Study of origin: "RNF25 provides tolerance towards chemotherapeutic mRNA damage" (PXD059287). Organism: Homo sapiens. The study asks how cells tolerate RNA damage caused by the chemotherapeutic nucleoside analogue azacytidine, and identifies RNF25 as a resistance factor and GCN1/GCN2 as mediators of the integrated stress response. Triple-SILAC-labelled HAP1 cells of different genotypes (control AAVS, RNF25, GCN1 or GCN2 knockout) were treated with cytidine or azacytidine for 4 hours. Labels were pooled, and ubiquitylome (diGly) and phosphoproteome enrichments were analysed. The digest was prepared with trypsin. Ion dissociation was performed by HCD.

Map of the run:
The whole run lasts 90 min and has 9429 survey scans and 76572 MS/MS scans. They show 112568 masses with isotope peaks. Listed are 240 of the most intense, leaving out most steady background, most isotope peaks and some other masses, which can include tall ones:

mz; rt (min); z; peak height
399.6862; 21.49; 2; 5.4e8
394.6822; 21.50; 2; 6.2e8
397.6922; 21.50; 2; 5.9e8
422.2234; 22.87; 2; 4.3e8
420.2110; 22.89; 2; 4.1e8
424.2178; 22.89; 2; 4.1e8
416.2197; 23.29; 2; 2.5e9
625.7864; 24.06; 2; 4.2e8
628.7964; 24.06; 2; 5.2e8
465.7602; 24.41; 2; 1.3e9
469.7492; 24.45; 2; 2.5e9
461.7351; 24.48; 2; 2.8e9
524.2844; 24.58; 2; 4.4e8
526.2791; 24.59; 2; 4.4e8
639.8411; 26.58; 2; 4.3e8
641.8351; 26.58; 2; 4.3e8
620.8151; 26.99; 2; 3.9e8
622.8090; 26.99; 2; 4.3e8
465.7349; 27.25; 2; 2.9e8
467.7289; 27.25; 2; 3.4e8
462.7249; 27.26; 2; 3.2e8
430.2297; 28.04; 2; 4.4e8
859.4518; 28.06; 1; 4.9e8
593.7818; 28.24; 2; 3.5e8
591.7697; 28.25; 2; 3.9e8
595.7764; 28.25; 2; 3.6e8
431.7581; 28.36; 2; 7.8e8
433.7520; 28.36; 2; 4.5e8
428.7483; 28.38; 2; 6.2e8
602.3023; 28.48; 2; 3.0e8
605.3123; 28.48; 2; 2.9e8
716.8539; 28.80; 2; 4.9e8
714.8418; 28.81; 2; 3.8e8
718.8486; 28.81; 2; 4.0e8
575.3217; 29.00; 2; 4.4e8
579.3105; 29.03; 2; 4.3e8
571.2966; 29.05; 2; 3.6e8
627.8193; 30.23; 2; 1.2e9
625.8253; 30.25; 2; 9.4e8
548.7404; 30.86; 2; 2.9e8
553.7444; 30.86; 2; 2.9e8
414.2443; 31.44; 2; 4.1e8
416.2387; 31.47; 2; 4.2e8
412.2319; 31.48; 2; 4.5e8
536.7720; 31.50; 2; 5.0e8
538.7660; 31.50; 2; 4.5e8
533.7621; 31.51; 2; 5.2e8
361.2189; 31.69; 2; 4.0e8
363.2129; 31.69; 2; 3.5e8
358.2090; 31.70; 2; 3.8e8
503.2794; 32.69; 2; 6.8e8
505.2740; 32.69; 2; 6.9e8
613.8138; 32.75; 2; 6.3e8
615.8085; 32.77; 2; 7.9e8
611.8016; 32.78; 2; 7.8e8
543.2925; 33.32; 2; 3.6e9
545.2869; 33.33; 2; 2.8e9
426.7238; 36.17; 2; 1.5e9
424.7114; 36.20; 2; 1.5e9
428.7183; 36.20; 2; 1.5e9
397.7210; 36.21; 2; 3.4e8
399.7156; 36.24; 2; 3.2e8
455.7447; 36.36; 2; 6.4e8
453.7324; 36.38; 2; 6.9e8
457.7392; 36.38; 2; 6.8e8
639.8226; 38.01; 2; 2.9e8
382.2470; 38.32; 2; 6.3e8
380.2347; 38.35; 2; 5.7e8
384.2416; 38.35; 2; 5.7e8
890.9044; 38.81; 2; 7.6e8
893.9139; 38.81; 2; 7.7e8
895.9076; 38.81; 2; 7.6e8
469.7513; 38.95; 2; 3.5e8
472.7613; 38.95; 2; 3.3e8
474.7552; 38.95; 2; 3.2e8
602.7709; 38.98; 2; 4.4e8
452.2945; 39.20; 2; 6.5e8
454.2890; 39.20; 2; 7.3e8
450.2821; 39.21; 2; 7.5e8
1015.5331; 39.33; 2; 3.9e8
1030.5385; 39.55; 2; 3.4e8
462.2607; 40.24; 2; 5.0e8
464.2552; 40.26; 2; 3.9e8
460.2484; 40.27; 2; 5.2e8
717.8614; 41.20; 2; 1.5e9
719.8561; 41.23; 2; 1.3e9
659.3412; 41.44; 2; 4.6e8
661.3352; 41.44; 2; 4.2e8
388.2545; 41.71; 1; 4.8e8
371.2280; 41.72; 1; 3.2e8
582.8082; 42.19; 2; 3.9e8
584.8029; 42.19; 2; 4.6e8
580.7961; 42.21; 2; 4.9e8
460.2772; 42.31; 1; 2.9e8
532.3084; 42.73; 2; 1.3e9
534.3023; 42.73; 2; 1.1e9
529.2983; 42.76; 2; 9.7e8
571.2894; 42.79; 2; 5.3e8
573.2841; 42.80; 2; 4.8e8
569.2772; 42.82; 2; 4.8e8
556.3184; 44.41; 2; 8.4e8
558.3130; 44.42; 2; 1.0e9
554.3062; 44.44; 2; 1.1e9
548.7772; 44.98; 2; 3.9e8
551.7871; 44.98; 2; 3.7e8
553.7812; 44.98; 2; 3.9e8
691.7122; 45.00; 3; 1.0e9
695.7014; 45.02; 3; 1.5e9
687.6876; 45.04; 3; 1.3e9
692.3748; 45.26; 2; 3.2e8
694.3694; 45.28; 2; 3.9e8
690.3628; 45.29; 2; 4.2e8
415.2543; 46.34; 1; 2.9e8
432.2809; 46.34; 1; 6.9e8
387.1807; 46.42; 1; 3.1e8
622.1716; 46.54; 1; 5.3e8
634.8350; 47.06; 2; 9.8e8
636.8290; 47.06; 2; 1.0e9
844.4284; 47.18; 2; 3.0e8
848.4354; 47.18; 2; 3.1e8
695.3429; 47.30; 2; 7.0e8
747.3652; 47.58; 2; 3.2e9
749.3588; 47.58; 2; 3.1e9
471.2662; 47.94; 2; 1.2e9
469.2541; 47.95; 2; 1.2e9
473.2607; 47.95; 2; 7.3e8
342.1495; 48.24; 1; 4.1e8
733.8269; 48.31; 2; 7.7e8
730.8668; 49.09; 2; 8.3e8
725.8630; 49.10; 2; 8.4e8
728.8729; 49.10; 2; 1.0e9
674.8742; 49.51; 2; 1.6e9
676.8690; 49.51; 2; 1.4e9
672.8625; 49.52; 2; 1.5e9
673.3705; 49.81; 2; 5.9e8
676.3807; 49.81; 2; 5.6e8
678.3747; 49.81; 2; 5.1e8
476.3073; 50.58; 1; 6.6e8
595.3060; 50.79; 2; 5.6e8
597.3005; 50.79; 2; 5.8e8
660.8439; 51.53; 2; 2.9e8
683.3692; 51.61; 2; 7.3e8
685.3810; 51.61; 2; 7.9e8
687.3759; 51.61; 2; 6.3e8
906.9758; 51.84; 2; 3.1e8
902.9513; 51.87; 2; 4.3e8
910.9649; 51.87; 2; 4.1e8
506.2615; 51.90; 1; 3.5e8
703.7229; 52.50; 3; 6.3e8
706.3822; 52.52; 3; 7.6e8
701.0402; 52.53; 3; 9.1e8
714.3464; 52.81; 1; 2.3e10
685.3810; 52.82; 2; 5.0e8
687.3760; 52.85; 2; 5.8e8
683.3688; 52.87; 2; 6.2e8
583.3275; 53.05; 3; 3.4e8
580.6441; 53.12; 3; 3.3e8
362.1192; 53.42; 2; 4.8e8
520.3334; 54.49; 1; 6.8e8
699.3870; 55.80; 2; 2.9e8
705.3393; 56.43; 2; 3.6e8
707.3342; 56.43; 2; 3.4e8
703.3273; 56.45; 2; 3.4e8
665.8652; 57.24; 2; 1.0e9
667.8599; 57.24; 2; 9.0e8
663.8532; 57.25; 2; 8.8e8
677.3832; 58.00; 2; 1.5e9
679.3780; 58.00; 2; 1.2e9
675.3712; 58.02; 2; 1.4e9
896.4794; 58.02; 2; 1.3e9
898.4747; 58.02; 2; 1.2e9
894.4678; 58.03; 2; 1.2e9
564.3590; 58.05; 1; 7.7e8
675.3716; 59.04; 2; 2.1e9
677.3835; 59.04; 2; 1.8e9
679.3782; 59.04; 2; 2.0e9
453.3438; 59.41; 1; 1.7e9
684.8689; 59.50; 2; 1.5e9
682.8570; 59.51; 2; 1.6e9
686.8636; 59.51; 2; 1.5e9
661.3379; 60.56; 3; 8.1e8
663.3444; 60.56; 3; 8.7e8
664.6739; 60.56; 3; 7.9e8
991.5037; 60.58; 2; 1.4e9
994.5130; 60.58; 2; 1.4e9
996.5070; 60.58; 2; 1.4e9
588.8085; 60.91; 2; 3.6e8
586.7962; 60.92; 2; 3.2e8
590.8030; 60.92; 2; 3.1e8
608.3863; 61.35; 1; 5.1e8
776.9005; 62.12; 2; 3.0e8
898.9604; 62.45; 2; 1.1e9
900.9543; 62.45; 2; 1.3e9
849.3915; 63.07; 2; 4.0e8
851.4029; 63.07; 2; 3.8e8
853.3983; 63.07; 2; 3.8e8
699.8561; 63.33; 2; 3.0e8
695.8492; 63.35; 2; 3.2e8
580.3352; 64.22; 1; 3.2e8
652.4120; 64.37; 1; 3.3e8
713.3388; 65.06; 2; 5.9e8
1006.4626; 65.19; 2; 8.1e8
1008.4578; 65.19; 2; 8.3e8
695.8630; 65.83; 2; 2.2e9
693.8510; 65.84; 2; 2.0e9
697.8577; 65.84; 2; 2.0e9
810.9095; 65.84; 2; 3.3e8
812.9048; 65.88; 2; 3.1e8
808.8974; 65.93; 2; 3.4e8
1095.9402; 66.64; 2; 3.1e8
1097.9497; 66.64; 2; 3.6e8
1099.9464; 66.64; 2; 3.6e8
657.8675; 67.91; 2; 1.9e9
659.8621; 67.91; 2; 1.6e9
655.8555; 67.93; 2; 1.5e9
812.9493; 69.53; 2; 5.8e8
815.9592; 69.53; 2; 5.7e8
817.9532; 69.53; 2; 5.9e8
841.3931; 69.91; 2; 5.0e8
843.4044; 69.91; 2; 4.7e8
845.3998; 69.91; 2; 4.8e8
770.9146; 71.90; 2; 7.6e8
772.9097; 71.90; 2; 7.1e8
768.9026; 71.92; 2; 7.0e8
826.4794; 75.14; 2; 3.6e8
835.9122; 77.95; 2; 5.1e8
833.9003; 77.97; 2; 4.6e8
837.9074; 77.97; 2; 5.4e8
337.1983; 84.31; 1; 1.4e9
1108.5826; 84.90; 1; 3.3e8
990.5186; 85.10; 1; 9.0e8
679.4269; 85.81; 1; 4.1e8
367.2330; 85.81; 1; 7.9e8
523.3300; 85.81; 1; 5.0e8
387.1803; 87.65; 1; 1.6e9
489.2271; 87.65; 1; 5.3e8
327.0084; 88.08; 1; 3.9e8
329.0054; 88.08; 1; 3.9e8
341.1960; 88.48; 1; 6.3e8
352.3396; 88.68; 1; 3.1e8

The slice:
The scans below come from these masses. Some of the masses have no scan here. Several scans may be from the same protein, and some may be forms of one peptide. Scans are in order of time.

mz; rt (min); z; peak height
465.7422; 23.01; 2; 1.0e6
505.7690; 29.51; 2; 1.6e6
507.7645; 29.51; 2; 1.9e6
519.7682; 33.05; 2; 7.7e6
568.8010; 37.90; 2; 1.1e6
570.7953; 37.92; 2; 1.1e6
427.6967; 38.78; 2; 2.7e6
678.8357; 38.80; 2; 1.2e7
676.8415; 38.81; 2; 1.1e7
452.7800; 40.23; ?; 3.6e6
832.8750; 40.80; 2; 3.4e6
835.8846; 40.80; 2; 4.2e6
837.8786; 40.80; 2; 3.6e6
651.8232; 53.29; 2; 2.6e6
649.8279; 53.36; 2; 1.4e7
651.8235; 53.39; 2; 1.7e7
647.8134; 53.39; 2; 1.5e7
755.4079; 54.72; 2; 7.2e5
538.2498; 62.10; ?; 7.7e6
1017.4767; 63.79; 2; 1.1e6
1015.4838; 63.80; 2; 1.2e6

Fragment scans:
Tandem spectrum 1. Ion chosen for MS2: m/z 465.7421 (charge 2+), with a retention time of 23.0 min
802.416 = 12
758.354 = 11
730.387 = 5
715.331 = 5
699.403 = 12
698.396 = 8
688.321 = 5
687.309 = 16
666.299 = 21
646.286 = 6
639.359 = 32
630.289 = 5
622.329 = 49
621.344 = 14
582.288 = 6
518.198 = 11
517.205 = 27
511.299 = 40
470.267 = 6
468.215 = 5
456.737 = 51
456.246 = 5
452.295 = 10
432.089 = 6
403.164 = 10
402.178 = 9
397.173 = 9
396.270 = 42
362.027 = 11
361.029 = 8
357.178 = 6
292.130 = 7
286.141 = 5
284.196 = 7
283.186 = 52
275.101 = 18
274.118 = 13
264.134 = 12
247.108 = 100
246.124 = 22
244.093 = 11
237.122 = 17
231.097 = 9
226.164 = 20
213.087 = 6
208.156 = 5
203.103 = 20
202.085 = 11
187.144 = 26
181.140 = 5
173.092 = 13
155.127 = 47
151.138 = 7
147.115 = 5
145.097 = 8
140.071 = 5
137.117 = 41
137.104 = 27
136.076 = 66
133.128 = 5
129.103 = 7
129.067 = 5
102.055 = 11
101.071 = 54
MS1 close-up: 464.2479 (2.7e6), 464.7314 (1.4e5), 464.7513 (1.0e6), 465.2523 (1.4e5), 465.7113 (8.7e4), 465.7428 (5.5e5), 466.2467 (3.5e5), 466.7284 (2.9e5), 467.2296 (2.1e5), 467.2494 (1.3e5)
Peak assignments: none
Proposed sequence: not identified

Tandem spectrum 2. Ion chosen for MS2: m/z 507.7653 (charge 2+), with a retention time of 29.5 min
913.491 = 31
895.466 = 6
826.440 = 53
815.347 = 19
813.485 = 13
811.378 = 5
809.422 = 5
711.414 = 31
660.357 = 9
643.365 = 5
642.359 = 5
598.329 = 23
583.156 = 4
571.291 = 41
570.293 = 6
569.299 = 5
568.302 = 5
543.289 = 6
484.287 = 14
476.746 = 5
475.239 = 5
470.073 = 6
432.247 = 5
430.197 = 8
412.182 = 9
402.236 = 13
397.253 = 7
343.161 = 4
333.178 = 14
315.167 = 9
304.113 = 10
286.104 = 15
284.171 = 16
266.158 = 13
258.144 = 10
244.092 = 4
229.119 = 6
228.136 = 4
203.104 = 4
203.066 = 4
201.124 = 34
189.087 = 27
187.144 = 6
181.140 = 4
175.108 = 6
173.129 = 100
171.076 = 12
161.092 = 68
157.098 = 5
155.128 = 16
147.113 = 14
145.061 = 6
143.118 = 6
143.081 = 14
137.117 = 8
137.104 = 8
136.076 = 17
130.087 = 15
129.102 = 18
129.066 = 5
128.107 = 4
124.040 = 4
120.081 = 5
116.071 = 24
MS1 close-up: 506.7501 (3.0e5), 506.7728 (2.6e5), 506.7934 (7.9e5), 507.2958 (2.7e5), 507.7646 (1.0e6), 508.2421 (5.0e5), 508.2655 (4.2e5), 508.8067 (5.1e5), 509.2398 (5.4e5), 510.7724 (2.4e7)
Peak assignments:
- 155.128: y1
- 284.171: y2
- 397.253: y3
- 484.287: y4
- 598.329: y5
- 711.414: y6
- 826.440: y7
- 189.087: b2
- 304.113: b3
- 137.117: y1-H2O
- 266.158: y2-H2O
- 809.422: y7-NH3
- 895.466: y8-H2O
- 171.076: b2-H2O
- 286.104: b3-H2O
- 161.092: a2
- 315.167: internal LNS
- 343.161: internal DLN
- 430.197: internal SDLN
Proposed sequence: TSDLNSLEK[Label:13C(6)15N(2)]
Certainty: secure
From: KICSTOR subunit 2 (KICS2, Q96MD2)

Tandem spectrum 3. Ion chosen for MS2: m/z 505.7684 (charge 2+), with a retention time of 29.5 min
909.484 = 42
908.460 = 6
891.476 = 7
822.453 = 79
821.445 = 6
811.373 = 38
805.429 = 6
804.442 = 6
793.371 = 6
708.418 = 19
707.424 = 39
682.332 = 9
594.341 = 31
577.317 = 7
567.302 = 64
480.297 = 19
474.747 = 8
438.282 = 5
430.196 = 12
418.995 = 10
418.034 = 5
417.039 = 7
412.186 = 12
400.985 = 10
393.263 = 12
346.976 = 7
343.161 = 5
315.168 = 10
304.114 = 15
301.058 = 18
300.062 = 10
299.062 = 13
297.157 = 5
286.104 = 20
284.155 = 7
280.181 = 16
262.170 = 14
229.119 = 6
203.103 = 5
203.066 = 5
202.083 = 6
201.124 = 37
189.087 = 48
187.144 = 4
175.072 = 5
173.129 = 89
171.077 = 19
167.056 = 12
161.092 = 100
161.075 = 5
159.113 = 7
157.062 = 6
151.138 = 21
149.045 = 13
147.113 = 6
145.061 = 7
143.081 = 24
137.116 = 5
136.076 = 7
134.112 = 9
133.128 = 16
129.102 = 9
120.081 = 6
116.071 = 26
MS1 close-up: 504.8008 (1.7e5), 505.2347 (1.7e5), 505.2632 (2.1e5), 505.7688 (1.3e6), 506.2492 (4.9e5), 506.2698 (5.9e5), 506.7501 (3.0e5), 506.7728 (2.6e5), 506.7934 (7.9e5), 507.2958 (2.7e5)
Against scan 2, this peptide measures about 3.99 Da lighter. Recurring here: that scan's b2 and b3. Moved by the same mass: that scan's y1 to 151.138, y2 to 280.181, y3 to 393.263, y4 to 480.297, y5 to 594.341.
Peak assignments:
- 151.138: y1
- 280.181: y2
- 393.263: y3
- 480.297: y4
- 594.341: y5
- 707.424: y6
- 822.453: y7
- 909.484: y8
- 189.087: b2
- 304.114: b3
- 133.128: y1-H2O
- 134.112: y1-NH3
- 262.170: y2-H2O
- 577.317: y5-NH3
- 804.442: y7-H2O
- 805.429: y7-NH3
- 891.476: y8-H2O
- 171.077: b2-H2O
- 286.104: b3-H2O
- 161.092: a2
- 173.129: internal SL-CO
- 175.072: internal SD-CO
- 201.124: internal SL
- 202.083: internal NS
- 203.066: internal SD
- 229.119: internal DL
- 297.157: internal LNS-H2O
- 315.168: internal LNS
- 343.161: internal DLN
- 430.196: internal SDLN
Proposed sequence: TSDLNSLEK[Label:2H(4)]
Certainty: secure
From: KICSTOR subunit 2 (KICS2, Q96MD2)

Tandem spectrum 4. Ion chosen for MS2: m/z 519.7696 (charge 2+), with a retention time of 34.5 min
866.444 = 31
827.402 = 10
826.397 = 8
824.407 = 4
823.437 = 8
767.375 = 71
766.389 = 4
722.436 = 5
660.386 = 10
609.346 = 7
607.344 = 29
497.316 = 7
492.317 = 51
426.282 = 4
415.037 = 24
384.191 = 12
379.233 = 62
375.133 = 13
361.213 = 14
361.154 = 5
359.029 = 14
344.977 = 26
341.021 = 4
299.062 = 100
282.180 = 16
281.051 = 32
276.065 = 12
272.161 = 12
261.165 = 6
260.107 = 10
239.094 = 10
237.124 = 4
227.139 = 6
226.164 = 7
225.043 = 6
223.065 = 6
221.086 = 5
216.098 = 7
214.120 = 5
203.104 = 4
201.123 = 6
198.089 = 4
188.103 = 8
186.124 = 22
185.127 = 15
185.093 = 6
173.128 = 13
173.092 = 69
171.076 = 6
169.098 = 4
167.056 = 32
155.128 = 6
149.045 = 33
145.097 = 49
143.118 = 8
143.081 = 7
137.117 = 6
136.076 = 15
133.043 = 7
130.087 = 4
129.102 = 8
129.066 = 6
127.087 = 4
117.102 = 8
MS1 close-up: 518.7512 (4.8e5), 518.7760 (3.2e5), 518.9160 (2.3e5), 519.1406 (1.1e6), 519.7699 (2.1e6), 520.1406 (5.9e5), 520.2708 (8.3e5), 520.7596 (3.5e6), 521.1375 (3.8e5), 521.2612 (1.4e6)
Peak assignments:
- 155.128: y1
- 226.164: y2
- 426.282: y4
- 497.316: y5
- 660.386: y6
- 823.437: y7
- 216.098: b2
- 137.117: y1-H2O
- 198.089: b2-H2O
- 361.154: b3-H2O
- 188.103: a2
- 136.076: imm. Y
Proposed sequence: NTYYASIAK[Label:13C(6)15N(2)]
Certainty: probable
From: Medium-chain specific acyl-CoA dehydrogenase, mitochondrial (ACADM, P11310)

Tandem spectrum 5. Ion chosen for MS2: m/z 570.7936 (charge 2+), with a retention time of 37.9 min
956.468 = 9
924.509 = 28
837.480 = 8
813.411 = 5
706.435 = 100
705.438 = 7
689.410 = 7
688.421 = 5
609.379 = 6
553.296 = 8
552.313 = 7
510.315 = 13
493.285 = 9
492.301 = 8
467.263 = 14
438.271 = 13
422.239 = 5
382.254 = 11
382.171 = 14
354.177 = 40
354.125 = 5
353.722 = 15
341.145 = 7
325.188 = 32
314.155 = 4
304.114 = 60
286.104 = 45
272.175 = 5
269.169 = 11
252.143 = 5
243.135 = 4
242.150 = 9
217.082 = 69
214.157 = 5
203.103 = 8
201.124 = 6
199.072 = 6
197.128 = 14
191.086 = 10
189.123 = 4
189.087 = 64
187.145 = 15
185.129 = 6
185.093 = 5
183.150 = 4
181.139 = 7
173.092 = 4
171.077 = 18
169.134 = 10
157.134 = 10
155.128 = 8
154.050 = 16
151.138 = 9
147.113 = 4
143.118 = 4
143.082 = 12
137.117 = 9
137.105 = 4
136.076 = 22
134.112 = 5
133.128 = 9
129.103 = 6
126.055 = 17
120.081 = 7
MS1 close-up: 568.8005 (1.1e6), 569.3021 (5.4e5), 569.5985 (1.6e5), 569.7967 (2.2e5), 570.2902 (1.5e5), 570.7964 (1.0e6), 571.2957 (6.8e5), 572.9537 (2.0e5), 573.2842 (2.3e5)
Peak assignments:
- 155.128: y1
- 269.169: y2
- 382.254: y3
- 510.315: y4
- 609.379: y5
- 706.435: y6
- 353.722: y6++
- 837.480: y7
- 924.509: y8
- 217.082: b2
- 304.114: b3
- 137.117: y1-H2O
- 252.143: y2-NH3
- 492.301: y4-H2O
- 493.285: y4-NH3
- 689.410: y6-NH3
- 199.072: b2-H2O
- 286.104: b3-H2O
- 189.087: a2
- 169.134: internal PV-CO
- 197.128: internal PV
- 214.157: internal QL-CO
- 242.150: internal QL
- 325.188: internal PVQ
- 438.271: internal PVQL
- 552.313: internal PVQLN
Proposed sequence: SESMPVQLNK[Label:13C(6)15N(2)]
Certainty: secure
From: TBC1 domain family member 5 (TBC1D5, Q92609)

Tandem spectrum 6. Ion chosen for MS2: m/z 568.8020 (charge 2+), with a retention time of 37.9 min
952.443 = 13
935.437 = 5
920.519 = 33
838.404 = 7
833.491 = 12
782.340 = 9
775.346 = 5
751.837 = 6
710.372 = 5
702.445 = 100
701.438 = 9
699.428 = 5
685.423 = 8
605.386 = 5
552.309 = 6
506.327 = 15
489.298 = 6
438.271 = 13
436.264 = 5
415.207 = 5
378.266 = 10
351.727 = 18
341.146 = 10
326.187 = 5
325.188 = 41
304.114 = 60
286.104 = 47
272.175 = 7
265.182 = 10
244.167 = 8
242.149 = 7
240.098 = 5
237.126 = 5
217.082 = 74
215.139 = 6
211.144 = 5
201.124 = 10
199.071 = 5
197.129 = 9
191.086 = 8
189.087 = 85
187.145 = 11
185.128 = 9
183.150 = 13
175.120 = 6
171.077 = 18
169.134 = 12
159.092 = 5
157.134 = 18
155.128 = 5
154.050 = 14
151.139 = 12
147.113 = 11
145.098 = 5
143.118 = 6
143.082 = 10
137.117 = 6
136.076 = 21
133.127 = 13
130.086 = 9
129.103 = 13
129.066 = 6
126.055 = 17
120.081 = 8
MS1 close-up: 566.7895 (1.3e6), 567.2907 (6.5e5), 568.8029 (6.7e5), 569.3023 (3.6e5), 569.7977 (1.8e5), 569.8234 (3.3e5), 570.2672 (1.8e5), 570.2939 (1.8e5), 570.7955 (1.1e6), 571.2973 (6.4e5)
Against scan 5, this peptide measures about 3.98 Da lighter. Shared peaks include that scan's b2 and b3. Shifted by that mass, divided by the ion's charge: that scan's y2 to 265.182, y3 to 378.266, y4 to 506.327, y6 to 702.445, y6++ to 351.727.
Peak assignments:
- 151.139: y1
- 265.182: y2
- 378.266: y3
- 506.327: y4
- 702.445: y6
- 351.727: y6++
- 833.491: y7
- 920.519: y8
- 217.082: b2
- 304.114: b3
- 133.127: y1-H2O
- 489.298: y4-NH3
- 685.423: y6-NH3
- 199.071: b2-H2O
- 286.104: b3-H2O
- 189.087: a2
- 169.134: internal PV-CO
- 197.129: internal PV
- 242.149: internal QL
- 325.188: internal PVQ
- 438.271: internal PVQL
Proposed sequence: SESMPVQLNK[Label:2H(4)]
Certainty: secure
From: TBC1 domain family member 5 (TBC1D5, Q92609)

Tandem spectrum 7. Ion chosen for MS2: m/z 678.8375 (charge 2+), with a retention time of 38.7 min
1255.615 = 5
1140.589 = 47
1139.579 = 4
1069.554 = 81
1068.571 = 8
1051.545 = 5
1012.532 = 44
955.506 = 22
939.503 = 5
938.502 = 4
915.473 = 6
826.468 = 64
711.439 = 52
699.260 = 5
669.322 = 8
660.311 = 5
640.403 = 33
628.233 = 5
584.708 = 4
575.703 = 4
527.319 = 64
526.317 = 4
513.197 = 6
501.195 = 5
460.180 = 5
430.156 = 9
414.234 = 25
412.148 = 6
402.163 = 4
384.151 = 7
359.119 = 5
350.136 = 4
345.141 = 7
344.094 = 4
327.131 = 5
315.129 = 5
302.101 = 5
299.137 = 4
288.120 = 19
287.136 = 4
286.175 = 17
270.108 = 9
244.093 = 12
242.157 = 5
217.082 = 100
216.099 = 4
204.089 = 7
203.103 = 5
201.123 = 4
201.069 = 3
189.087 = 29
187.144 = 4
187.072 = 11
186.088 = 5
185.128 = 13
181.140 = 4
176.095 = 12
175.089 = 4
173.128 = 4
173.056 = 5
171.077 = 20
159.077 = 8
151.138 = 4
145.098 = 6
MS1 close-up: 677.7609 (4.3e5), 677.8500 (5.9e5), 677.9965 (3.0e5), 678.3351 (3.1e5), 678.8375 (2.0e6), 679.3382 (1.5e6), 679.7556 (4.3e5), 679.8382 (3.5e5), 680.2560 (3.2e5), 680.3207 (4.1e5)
Peak assignments:
- 185.128: y1
- 286.175: y2
- 414.234: y3
- 527.319: y4
- 640.403: y5
- 711.439: y6
- 826.468: y7
- 955.506: y8
- 1012.532: y9
- 1069.554: y10
- 1140.589: y11
- 1255.615: y12
- 217.082: b2
- 288.120: b3
- 345.141: b4
- 402.163: b5
- 1051.545: y10-H2O
- 270.108: b3-H2O
- 327.131: b4-H2O
- 384.151: b5-H2O
- 513.197: b6-H2O
- 699.260: b8-H2O
- 189.087: a2
- 159.077: internal DA-CO
- 186.088: internal AGG
- 187.072: internal DA
- 244.093: internal DAG
- 302.101: internal GED
- 315.129: internal AGGE
- 359.119: internal GGED
Proposed sequence: TDAGGEDAILQTR[Label:13C(6)15N(4)]
Certainty: secure
From: Ubiquitin-like-conjugating enzyme ATG3 (ATG3, Q9NT62)

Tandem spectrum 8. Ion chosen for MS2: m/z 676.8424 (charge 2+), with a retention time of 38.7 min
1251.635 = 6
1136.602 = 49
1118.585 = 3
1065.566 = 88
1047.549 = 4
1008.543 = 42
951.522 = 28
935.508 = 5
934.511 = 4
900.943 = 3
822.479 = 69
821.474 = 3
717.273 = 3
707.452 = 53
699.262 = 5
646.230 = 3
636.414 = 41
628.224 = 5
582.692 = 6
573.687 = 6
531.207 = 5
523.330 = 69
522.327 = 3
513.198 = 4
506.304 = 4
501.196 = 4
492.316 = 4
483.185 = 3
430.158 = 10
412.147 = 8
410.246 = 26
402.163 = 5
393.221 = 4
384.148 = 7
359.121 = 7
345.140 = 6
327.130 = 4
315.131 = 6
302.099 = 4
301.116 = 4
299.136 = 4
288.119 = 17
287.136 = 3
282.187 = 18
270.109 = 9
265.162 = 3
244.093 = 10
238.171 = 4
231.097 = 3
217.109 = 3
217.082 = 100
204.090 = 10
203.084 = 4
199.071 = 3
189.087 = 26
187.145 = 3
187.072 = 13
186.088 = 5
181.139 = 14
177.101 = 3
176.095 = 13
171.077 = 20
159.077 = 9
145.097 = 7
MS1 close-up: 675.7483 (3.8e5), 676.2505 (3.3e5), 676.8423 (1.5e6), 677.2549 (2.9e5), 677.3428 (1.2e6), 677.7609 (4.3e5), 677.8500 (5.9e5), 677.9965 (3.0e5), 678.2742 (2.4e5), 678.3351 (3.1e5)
Relative to scan 7, the neutral mass is about 3.99 Da lighter. Shared peaks include scan 7's b2, b3, b4 and b5. Shifted by that mass: scan 7's y1 to 181.139, y2 to 282.187, y3 to 410.246, y4 to 523.330, y5 to 636.414.
Peak assignments:
- 181.139: y1
- 282.187: y2
- 410.246: y3
- 523.330: y4
- 636.414: y5
- 707.452: y6
- 822.479: y7
- 951.522: y8
- 1008.543: y9
- 1065.566: y10
- 1136.602: y11
- 1251.635: y12
- 217.082: b2
- 288.119: b3
- 345.140: b4
- 402.163: b5
- 531.207: b6
- 646.230: b7
- 717.273: b8
- 265.162: y2-NH3
- 393.221: y3-NH3
- 506.304: y4-NH3
- 1047.549: y10-H2O
- 1118.585: y11-H2O
- 199.071: b2-H2O
- 270.109: b3-H2O
- 327.130: b4-H2O
- 384.148: b5-H2O
- 513.198: b6-H2O
- 628.224: b7-H2O
- 699.262: b8-H2O
- 189.087: a2
- 159.077: internal DA-CO
- 186.088: internal AGG
- 187.072: internal DA
- 244.093: internal DAG
- 301.116: internal DAGG
- 302.099: internal GED
- 315.131: internal AGGE
- 359.121: internal GGED
Proposed sequence: TDAGGEDAILQTR[Label:13C(6)]
Certainty: secure
From: Ubiquitin-like-conjugating enzyme ATG3 (ATG3, Q9NT62)

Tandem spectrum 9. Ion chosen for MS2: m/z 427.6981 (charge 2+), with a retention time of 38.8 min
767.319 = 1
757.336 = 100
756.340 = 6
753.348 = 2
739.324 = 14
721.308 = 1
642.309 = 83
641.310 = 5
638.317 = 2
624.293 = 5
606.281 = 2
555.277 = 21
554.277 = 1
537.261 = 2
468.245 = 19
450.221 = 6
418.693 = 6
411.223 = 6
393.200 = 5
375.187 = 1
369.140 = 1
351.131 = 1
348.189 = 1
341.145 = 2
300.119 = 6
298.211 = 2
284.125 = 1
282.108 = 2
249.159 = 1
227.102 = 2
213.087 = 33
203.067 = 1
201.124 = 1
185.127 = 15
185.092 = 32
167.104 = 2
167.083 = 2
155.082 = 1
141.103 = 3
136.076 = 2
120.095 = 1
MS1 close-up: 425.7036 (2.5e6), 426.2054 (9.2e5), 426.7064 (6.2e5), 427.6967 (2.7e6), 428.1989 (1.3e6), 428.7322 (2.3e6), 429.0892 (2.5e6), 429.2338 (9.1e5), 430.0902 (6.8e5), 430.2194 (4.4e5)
Peak assignments: none
Proposed sequence: unknown

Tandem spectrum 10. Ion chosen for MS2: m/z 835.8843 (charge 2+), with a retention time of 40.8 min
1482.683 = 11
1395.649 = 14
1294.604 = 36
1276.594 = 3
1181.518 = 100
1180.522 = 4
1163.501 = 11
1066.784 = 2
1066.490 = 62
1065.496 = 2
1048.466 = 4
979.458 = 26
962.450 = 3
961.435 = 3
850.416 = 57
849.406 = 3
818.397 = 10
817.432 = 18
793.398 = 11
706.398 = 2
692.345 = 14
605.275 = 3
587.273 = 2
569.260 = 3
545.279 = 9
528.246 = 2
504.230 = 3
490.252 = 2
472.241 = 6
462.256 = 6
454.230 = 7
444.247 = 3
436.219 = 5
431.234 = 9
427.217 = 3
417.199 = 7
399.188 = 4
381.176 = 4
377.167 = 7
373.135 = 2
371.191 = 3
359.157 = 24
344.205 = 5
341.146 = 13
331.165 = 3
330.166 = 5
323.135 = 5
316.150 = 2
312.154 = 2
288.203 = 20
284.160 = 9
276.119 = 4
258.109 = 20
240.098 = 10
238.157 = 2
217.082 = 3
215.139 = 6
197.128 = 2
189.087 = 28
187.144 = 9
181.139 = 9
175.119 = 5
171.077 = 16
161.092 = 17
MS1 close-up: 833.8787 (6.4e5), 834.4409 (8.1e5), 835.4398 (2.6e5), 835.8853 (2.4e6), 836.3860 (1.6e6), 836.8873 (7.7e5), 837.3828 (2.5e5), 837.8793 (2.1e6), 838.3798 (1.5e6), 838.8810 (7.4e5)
Peak assignments:
- 181.139: y1
- 344.205: y2
- 431.234: y3
- 545.279: y4
- 692.345: y5
- 793.398: y6
- 850.416: y7
- 979.458: y8
- 1066.490: y9
- 1181.518: y10
- 1294.604: y11
- 1395.649: y12
- 1482.683: y13
- 189.087: b2
- 276.119: b3
- 377.167: b4
- 490.252: b5
- 605.275: b6
- 528.246: y4-NH3
- 417.199: y7-NH3++
- 1163.501: y10-H2O
- 1276.594: y11-H2O
- 171.077: b2-H2O
- 258.109: b3-H2O
- 359.157: b4-H2O
- 472.241: b5-H2O
- 587.273: b6-H2O
- 161.092: a2
- 462.256: a5
- 187.144: internal TL-CO
- 197.128: internal TL-H2O
- 215.139: internal TL
- 217.082: internal SE
- 312.154: internal TLD-H2O
- 316.150: internal LDS
- 330.166: internal TLD
Proposed sequence: TSSTLDSEGTFNSYR[Label:13C(6)]
Certainty: secure
From: TBC1 domain family member 5 (TBC1D5, Q92609)

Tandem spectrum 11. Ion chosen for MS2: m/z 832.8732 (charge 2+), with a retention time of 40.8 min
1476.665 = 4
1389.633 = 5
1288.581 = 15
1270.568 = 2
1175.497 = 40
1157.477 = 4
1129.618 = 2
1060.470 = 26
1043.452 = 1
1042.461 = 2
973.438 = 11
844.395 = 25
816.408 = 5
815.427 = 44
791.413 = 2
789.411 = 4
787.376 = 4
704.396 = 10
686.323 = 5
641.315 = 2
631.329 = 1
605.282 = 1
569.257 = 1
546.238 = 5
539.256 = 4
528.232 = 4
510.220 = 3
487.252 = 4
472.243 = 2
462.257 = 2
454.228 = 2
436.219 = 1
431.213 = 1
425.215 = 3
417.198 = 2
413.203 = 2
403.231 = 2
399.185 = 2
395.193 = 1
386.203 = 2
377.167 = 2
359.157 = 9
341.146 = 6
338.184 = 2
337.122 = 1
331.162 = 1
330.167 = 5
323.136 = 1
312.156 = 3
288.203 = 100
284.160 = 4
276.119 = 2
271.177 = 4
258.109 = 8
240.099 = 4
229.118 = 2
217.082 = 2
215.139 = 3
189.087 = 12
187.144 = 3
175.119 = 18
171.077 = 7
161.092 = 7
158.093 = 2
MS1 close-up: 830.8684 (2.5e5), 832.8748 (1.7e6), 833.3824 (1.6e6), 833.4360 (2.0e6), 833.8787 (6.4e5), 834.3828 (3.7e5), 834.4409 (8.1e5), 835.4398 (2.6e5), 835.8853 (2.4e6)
Compared with scan 10, the neutral mass is about 6.02 Da lighter. Shared peaks include scan 10's b2, b3, b4 and b6. Shifted by that mass: that scan's y1 to 175.119, y2 to 338.184, y3 to 425.215, y4 to 539.256, y5 to 686.323.
Peak assignments:
- 175.119: y1
- 338.184: y2
- 425.215: y3
- 539.256: y4
- 686.323: y5
- 787.376: y6
- 844.395: y7
- 973.438: y8
- 1060.470: y9
- 1175.497: y10
- 1288.581: y11
- 1389.633: y12
- 1476.665: y13
- 189.087: b2
- 276.119: b3
- 377.167: b4
- 605.282: b6
- 158.093: y1-NH3
- 1042.461: y9-H2O
- 1043.452: y9-NH3
- 1157.477: y10-H2O
- 1270.568: y11-H2O
- 171.077: b2-H2O
- 258.109: b3-H2O
- 359.157: b4-H2O
- 472.243: b5-H2O
- 161.092: a2
- 187.144: internal TL-CO
- 215.139: internal TL
- 217.082: internal SE
- 229.118: internal LD
- 312.156: internal TLD-H2O
- 330.167: internal TLD
- 417.198: internal STLD
Proposed sequence: TSSTLDSEGTFNSYR
Certainty: secure
From: TBC1 domain family member 5 (TBC1D5, Q92609)

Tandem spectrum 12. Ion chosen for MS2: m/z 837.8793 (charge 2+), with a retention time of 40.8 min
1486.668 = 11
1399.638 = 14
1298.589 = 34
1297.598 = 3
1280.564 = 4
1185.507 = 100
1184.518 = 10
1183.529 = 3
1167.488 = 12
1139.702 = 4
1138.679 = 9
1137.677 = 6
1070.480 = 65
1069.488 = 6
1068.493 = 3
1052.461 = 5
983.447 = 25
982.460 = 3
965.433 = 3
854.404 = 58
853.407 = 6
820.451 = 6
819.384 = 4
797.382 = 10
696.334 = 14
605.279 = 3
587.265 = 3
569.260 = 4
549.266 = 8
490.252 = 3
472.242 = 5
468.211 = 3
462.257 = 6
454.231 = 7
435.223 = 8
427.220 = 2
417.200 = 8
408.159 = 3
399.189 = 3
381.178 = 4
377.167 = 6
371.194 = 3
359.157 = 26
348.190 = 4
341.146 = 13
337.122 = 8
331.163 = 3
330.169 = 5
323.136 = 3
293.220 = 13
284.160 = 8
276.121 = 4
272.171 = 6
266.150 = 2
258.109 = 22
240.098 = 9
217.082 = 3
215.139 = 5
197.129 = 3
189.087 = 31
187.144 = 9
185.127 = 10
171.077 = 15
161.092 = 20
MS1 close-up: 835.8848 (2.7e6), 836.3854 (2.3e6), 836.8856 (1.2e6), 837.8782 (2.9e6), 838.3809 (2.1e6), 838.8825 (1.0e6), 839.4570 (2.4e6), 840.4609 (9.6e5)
Compared with scan 11, this peptide measures about 10.01 Da heavier. Recurring here: scan 11's b2, b3, b4 and b6. Shifted by that mass: that scan's y1 to 185.127, y2 to 348.190, y3 to 435.223, y4 to 549.266, y5 to 696.334.
Peak assignments:
- 185.127: y1
- 348.190: y2
- 435.223: y3
- 549.266: y4
- 696.334: y5
- 797.382: y6
- 854.404: y7
- 983.447: y8
- 1070.480: y9
- 1185.507: y10
- 1298.589: y11
- 1399.638: y12
- 1486.668: y13
- 189.087: b2
- 276.121: b3
- 377.167: b4
- 490.252: b5
- 605.279: b6
- 331.163: y2-NH3
- 965.433: y8-H2O
- 1052.461: y9-H2O
- 1167.488: y10-H2O
- 171.077: b2-H2O
- 258.109: b3-H2O
- 359.157: b4-H2O
- 472.242: b5-H2O
- 587.265: b6-H2O
- 161.092: a2
- 462.257: a5
- 187.144: internal TL-CO
- 197.129: internal TL-H2O
- 215.139: internal TL
- 217.082: internal SE
- 330.169: internal TLD
- 417.200: internal STLD
Proposed sequence: TSSTLDSEGTFNSYR[Label:13C(6)15N(4)]
Certainty: secure
From: TBC1 domain family member 5 (TBC1D5, Q92609)

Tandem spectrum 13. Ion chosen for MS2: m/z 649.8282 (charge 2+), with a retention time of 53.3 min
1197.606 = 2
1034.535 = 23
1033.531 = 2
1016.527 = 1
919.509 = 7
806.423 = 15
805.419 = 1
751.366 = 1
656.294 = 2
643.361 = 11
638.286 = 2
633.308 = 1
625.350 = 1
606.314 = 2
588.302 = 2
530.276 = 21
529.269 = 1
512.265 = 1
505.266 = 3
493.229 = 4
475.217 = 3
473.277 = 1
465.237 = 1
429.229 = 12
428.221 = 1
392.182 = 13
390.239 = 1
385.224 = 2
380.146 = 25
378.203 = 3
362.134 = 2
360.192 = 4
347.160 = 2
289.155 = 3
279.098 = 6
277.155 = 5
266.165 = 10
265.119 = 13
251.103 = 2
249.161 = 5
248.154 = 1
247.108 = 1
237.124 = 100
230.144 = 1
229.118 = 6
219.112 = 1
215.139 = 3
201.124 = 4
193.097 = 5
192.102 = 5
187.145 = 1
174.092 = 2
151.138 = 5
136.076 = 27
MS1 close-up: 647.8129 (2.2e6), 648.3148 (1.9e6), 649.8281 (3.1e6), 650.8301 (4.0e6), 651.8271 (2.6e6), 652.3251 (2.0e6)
Peak assignments:
- 151.138: y1
- 266.165: y2
- 429.229: y3
- 530.276: y4
- 643.361: y5
- 806.423: y6
- 919.509: y7
- 1034.535: y8
- 1197.606: y9
- 265.119: b2
- 380.146: b3
- 493.229: b4
- 656.294: b5
- 248.154: y2-H2O
- 512.265: y4-H2O
- 625.350: y5-H2O
- 1016.527: y8-H2O
- 247.108: b2-H2O
- 362.134: b3-H2O
- 475.217: b4-H2O
- 638.286: b5-H2O
- 751.366: b6-H2O
- 237.124: a2
- 465.237: a4
- 187.145: internal IT-CO
- 201.124: internal DL-CO
- 215.139: internal IT
- 229.118: internal DL
- 249.161: internal LY-CO
- 251.103: internal YD-CO
- 277.155: internal LY
- 279.098: internal YD
- 360.192: internal YIT-H2O
- 378.203: internal YIT
- 390.239: internal LYI
- 392.182: internal YDL
- 505.266: internal DLYI
- 136.076: imm. Y
Proposed sequence: TYDLYITYDK[Label:2H(4)]
Certainty: secure
From: Ubiquitin-like-conjugating enzyme ATG3 (ATG3, Q9NT62)

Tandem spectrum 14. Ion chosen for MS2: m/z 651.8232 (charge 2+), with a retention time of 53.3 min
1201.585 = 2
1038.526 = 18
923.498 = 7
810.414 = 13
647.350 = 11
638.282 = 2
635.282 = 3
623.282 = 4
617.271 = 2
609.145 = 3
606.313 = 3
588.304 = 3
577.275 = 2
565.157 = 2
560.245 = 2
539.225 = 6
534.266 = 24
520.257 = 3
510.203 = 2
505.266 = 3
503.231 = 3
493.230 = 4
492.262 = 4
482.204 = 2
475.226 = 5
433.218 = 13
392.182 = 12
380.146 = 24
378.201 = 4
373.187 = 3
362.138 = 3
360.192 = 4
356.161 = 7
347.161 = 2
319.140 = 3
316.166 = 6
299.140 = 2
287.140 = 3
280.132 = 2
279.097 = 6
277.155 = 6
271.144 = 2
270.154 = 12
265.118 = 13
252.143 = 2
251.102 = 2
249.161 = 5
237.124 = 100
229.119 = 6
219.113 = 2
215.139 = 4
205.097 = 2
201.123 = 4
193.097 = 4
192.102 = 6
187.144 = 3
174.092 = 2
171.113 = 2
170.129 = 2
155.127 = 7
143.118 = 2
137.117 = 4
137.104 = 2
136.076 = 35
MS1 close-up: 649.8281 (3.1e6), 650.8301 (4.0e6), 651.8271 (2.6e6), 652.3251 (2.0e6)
Compared with scan 13, this peptide measures about 3.99 Da heavier. Shared peaks include scan 13's b2, b3 and b4. Shifted by that mass: that scan's y1 to 155.127, y2 to 270.154, y3 to 433.218, y4 to 534.266, y5 to 647.350.
Peak assignments:
- 155.127: y1
- 270.154: y2
- 433.218: y3
- 534.266: y4
- 647.350: y5
- 810.414: y6
- 923.498: y7
- 1038.526: y8
- 1201.585: y9
- 265.118: b2
- 380.146: b3
- 493.230: b4
- 137.117: y1-H2O
- 252.143: y2-H2O
- 362.138: b3-H2O
- 638.282: b5-H2O
- 237.124: a2
- 187.144: internal IT-CO
- 201.123: internal DL-CO
- 215.139: internal IT
- 229.119: internal DL
- 249.161: internal LY-CO
- 251.102: internal YD-CO
- 277.155: internal LY
- 279.097: internal YD
- 360.192: internal YIT-H2O
- 378.201: internal YIT
- 392.182: internal YDL
- 505.266: internal DLYI
- 136.076: imm. Y
Proposed sequence: TYDLYITYDK[Label:13C(6)15N(2)]
Certainty: secure
From: Ubiquitin-like-conjugating enzyme ATG3 (ATG3, Q9NT62)

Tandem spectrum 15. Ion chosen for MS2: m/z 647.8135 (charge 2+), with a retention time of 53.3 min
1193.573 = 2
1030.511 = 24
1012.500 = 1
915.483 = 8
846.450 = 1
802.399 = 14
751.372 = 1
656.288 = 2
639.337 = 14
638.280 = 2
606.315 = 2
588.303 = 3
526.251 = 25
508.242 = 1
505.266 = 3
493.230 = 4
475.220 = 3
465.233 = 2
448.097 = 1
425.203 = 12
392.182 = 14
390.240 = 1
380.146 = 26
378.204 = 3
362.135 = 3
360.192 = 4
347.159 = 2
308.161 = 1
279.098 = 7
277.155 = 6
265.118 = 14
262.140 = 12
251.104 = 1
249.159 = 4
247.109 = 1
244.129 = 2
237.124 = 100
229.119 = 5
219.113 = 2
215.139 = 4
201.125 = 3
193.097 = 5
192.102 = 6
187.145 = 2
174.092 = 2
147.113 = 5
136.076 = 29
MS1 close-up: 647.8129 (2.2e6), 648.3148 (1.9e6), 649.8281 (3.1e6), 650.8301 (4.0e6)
Relative to scan 13, the neutral mass is about 4.03 Da lighter. The peaks in common include scan 13's b2, b3, b4 and b5. Shifted by that mass: scan 13's y1 to 147.113, y2 to 262.140, y3 to 425.203, y4 to 526.251, y5 to 639.337.
Peak assignments:
- 147.113: y1
- 262.140: y2
- 425.203: y3
- 526.251: y4
- 639.337: y5
- 802.399: y6
- 915.483: y7
- 1030.511: y8
- 1193.573: y9
- 265.118: b2
- 380.146: b3
- 493.230: b4
- 656.288: b5
- 244.129: y2-H2O
- 508.242: y4-H2O
- 1012.500: y8-H2O
- 247.109: b2-H2O
- 362.135: b3-H2O
- 475.220: b4-H2O
- 638.280: b5-H2O
- 751.372: b6-H2O
- 237.124: a2
- 465.233: a4
- 187.145: internal IT-CO
- 201.125: internal DL-CO
- 215.139: internal IT
- 229.119: internal DL
- 249.159: internal LY-CO
- 251.104: internal YD-CO
- 277.155: internal LY
- 279.098: internal YD
- 360.192: internal YIT-H2O
- 378.204: internal YIT
- 390.240: internal LYI
- 392.182: internal YDL
- 505.266: internal DLYI
- 136.076: imm. Y
Proposed sequence: TYDLYITYDK
Certainty: secure
From: Ubiquitin-like-conjugating enzyme ATG3 (ATG3, Q9NT62)

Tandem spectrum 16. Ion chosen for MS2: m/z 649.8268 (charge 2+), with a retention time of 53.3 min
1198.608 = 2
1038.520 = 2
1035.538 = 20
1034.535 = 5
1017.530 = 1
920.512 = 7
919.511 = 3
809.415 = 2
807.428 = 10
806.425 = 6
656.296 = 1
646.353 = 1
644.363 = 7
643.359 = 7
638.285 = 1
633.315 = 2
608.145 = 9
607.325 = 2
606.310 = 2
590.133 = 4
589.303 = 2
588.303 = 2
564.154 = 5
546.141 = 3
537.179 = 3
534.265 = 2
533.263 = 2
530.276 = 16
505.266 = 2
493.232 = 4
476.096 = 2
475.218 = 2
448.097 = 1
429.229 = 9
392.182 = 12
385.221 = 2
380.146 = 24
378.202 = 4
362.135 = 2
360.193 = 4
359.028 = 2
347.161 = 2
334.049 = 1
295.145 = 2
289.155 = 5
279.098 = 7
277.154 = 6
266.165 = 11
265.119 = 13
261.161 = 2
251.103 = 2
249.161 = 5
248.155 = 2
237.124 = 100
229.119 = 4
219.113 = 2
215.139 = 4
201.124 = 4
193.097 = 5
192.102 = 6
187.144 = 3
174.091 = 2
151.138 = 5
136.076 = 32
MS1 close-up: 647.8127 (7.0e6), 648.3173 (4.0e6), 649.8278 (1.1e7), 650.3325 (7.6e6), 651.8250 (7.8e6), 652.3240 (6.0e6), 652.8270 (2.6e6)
Same precursor as scan 13 and at about the same time. Shared peaks include that scan's y1, y2, y3, y4, y5, y6, y7 and y8.
Peak assignments:
- 151.138: y1
- 266.165: y2
- 429.229: y3
- 530.276: y4
- 643.359: y5
- 806.425: y6
- 919.511: y7
- 1034.535: y8
- 265.119: b2
- 380.146: b3
- 493.232: b4
- 656.296: b5
- 248.155: y2-H2O
- 362.135: b3-H2O
- 475.218: b4-H2O
- 638.285: b5-H2O
- 237.124: a2
- 187.144: internal IT-CO
- 201.124: internal DL-CO
- 215.139: internal IT
- 229.119: internal DL
- 249.161: internal LY-CO
- 251.103: internal YD-CO
- 277.154: internal LY
- 279.098: internal YD
- 360.193: internal YIT-H2O
- 378.202: internal YIT
- 392.182: internal YDL
- 505.266: internal DLYI
- 136.076: imm. Y
Proposed sequence: TYDLYITYDK[Label:2H(4)]
Certainty: secure
From: Ubiquitin-like-conjugating enzyme ATG3 (ATG3, Q9NT62)

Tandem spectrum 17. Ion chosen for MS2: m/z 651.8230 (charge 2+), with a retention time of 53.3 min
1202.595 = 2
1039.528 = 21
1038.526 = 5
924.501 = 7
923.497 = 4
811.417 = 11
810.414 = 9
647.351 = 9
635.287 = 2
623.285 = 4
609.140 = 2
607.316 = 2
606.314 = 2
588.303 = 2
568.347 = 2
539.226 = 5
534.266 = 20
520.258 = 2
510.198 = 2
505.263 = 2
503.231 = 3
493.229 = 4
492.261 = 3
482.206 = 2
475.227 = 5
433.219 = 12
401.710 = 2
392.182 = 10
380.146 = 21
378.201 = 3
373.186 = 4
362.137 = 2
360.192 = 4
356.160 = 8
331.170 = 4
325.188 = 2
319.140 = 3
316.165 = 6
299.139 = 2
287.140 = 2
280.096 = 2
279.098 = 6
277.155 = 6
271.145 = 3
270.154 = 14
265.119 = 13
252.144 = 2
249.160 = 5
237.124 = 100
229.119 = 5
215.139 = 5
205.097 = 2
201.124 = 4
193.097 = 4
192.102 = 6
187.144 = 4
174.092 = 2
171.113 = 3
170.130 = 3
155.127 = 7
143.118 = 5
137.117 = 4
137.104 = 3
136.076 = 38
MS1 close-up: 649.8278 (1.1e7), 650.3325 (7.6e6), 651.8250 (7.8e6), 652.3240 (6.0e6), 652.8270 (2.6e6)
Same precursor as scan 14 and at about the same time. Shared peaks include that scan's y1, y2, y3, y4, y5, y6, y7 and y8.
Peak assignments:
- 155.127: y1
- 270.154: y2
- 433.219: y3
- 534.266: y4
- 647.351: y5
- 810.414: y6
- 923.497: y7
- 1038.526: y8
- 265.119: b2
- 380.146: b3
- 493.229: b4
- 137.117: y1-H2O
- 252.144: y2-H2O
- 362.137: b3-H2O
- 237.124: a2
- 187.144: internal IT-CO
- 201.124: internal DL-CO
- 215.139: internal IT
- 229.119: internal DL
- 249.160: internal LY-CO
- 277.155: internal LY
- 279.098: internal YD
- 360.192: internal YIT-H2O
- 378.201: internal YIT
- 392.182: internal YDL
- 505.263: internal DLYI
- 136.076: imm. Y
Proposed sequence: TYDLYITYDK[Label:13C(6)15N(2)]
Certainty: secure
From: Ubiquitin-like-conjugating enzyme ATG3 (ATG3, Q9NT62)

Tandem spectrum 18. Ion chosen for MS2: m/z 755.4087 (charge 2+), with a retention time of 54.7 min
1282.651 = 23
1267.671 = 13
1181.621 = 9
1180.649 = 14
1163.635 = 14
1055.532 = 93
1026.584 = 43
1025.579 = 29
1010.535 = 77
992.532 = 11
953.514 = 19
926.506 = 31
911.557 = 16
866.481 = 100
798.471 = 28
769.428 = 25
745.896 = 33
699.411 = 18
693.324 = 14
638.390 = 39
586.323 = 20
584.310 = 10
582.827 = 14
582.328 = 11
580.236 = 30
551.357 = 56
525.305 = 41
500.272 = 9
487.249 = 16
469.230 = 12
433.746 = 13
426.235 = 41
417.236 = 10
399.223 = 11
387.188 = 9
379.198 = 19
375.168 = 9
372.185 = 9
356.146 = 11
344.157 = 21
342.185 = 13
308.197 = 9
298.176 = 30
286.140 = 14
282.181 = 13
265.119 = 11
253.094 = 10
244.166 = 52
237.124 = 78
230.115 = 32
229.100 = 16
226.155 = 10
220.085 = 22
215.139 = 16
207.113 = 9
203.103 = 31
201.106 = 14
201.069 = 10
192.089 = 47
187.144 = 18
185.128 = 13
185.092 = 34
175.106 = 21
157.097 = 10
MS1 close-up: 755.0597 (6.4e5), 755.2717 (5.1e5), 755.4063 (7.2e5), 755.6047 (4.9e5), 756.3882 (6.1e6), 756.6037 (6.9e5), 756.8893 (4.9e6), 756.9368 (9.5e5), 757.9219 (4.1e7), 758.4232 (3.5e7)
Peak assignments:
- 244.166: y2
- 551.357: y5
- 926.506: y8
- 1025.579: y9
- 584.310: b4
- 226.155: y2-H2O
Proposed sequence: [Acetyl]-AEK[GG]VNNFPPLPK
Certainty: probable
From: Secretory carrier-associated membrane protein 5 (SCAMP5, Q8TAC9)

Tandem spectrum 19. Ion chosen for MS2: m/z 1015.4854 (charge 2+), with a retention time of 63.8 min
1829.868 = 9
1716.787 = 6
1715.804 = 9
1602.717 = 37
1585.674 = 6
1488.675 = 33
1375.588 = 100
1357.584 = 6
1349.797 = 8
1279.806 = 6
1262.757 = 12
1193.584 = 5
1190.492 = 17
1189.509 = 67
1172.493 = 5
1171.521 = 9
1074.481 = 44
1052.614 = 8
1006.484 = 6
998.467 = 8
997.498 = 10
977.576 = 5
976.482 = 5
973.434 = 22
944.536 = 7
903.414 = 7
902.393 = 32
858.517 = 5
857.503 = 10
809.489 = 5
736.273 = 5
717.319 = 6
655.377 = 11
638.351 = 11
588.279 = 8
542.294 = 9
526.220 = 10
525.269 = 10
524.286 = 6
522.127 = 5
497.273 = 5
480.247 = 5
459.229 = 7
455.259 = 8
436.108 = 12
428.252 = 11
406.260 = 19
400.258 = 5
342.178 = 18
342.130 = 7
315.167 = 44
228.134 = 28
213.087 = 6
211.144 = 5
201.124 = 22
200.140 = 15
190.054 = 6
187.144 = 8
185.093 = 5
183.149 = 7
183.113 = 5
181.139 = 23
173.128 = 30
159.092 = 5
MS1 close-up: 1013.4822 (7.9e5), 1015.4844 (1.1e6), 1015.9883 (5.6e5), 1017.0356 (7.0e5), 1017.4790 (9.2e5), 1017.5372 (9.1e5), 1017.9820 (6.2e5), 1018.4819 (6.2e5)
Peak assignments:
- 181.139: y1
- 459.229: y3
- 588.279: y4
- 717.319: y5
- 902.393: y7
- 973.434: y8
- 1074.481: y9
- 1189.509: y10
- 1375.588: y11
- 1488.675: y12
- 1602.717: y13
- 1715.804: y14
- 201.124: b2
- 315.167: b3
- 428.252: b4
- 542.294: b5
- 655.377: b6
- 1172.493: y10-NH3
- 1357.584: y11-H2O
- 1585.674: y13-NH3
- 183.113: b2-H2O
- 524.286: b5-H2O
- 525.269: b5-NH3
- 638.351: b6-NH3
- 1716.787: b15-H2O
- 173.128: a2
- 400.258: a4
- 1006.484: p-H2O++
- 200.140: internal NL-CO
- 228.134: internal NL
- 342.178: internal NLN
- 455.259: internal NLNL
- 159.092: imm. W
Proposed sequence: TVNLNLWDTAGQEEYDR[Label:13C(6)]
Certainty: secure
From: Rho-related GTP-binding protein RhoG (RHOG, P84095)

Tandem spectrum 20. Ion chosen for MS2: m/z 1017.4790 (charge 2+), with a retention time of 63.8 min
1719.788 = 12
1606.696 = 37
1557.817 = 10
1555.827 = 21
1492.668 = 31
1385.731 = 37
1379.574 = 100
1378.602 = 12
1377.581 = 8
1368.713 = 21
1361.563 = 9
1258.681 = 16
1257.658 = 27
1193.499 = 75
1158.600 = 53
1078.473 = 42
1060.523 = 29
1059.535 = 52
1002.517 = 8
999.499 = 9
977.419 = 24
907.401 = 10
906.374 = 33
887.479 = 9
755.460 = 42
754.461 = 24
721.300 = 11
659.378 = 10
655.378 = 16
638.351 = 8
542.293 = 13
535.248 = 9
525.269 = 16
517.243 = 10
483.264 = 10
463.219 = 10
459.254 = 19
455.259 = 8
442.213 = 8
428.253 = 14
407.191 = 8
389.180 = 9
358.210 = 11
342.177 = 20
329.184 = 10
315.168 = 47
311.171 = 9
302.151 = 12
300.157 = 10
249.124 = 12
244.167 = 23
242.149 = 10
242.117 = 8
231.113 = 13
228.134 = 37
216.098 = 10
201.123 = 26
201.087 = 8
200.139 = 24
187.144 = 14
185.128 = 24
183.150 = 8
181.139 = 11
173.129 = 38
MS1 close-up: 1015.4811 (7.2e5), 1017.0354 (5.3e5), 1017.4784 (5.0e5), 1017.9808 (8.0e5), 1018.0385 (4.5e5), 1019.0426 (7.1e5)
Compared with scan 19, the neutral mass is about 3.99 Da heavier. Shared peaks include scan 19's b2, b3, b4, b5 and b6. Moved by the same mass: scan 19's y1 to 185.128, y3 to 463.219, y5 to 721.300, y7 to 906.374, y8 to 977.419.
Peak assignments:
- 185.128: y1
- 300.157: y2
- 463.219: y3
- 721.300: y5
- 906.374: y7
- 977.419: y8
- 1078.473: y9
- 1193.499: y10
- 1379.574: y11
- 1492.668: y12
- 1606.696: y13
- 1719.788: y14
- 201.123: b2
- 315.168: b3
- 428.253: b4
- 542.293: b5
- 655.378: b6
- 1361.563: y11-H2O
- 525.269: b5-NH3
- 638.351: b6-NH3
- 173.129: a2
- 200.139: internal NL-CO
- 228.134: internal NL
- 342.177: internal NLN
- 455.259: internal NLNL
Proposed sequence: TVNLNLWDTAGQEEYDR[Label:13C(6)15N(4)]
Certainty: secure
From: Rho-related GTP-binding protein RhoG (RHOG, P84095)

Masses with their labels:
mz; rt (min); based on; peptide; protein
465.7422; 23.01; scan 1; unassigned; -
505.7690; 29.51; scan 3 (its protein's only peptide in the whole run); TSDLNSLEK[Label:2H(4)]; KICS2 (rests on one peptide)
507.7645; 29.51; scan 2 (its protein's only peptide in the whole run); TSDLNSLEK[Label:13C(6)15N(2)]; KICS2 (rests on one peptide)
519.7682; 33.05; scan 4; NTYYASIAK[Label:13C(6)15N(2)]; ACADM
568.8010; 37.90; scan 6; SESMPVQLNK[Label:2H(4)]; TBC1D5
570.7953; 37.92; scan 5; SESMPVQLNK[Label:13C(6)15N(2)]; TBC1D5
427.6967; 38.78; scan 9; unassigned; -
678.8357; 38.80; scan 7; TDAGGEDAILQTR[Label:13C(6)15N(4)]; ATG3
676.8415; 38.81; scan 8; TDAGGEDAILQTR[Label:13C(6)]; ATG3
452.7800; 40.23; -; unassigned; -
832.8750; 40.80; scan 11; TSSTLDSEGTFNSYR; TBC1D5
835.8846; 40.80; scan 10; TSSTLDSEGTFNSYR[Label:13C(6)]; TBC1D5
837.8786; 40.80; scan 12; TSSTLDSEGTFNSYR[Label:13C(6)15N(4)]; TBC1D5
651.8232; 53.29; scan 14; TYDLYITYDK[Label:13C(6)15N(2)]; ATG3
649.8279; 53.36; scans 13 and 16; TYDLYITYDK[Label:2H(4)]; ATG3
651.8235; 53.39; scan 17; TYDLYITYDK[Label:13C(6)15N(2)]; ATG3
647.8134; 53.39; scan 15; TYDLYITYDK; ATG3
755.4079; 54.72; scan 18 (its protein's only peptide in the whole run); [Acetyl]-AEK[GG]VNNFPPLPK; SCAMP5 (rests on one peptide)
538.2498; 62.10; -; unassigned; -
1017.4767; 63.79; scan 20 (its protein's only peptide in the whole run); TVNLNLWDTAGQEEYDR[Label:13C(6)15N(4)]; RHOG (rests on one peptide)
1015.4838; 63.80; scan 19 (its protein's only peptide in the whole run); TVNLNLWDTAGQEEYDR[Label:13C(6)]; RHOG (rests on one peptide)

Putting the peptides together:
- Scans 5, 6, 10, 11 and 12: 2 peptides of TBC1 domain family member 5 (TBC1D5, Q92609). These scans cover residues 42-56 and 520-529 of its 795 residues.
- Scans 7, 8, 13, 14, 15, 16 and 17: 2 peptides of Ubiquitin-like-conjugating enzyme ATG3 (ATG3, Q9NT62). These scans cover residues 186-208 of its 314 residues.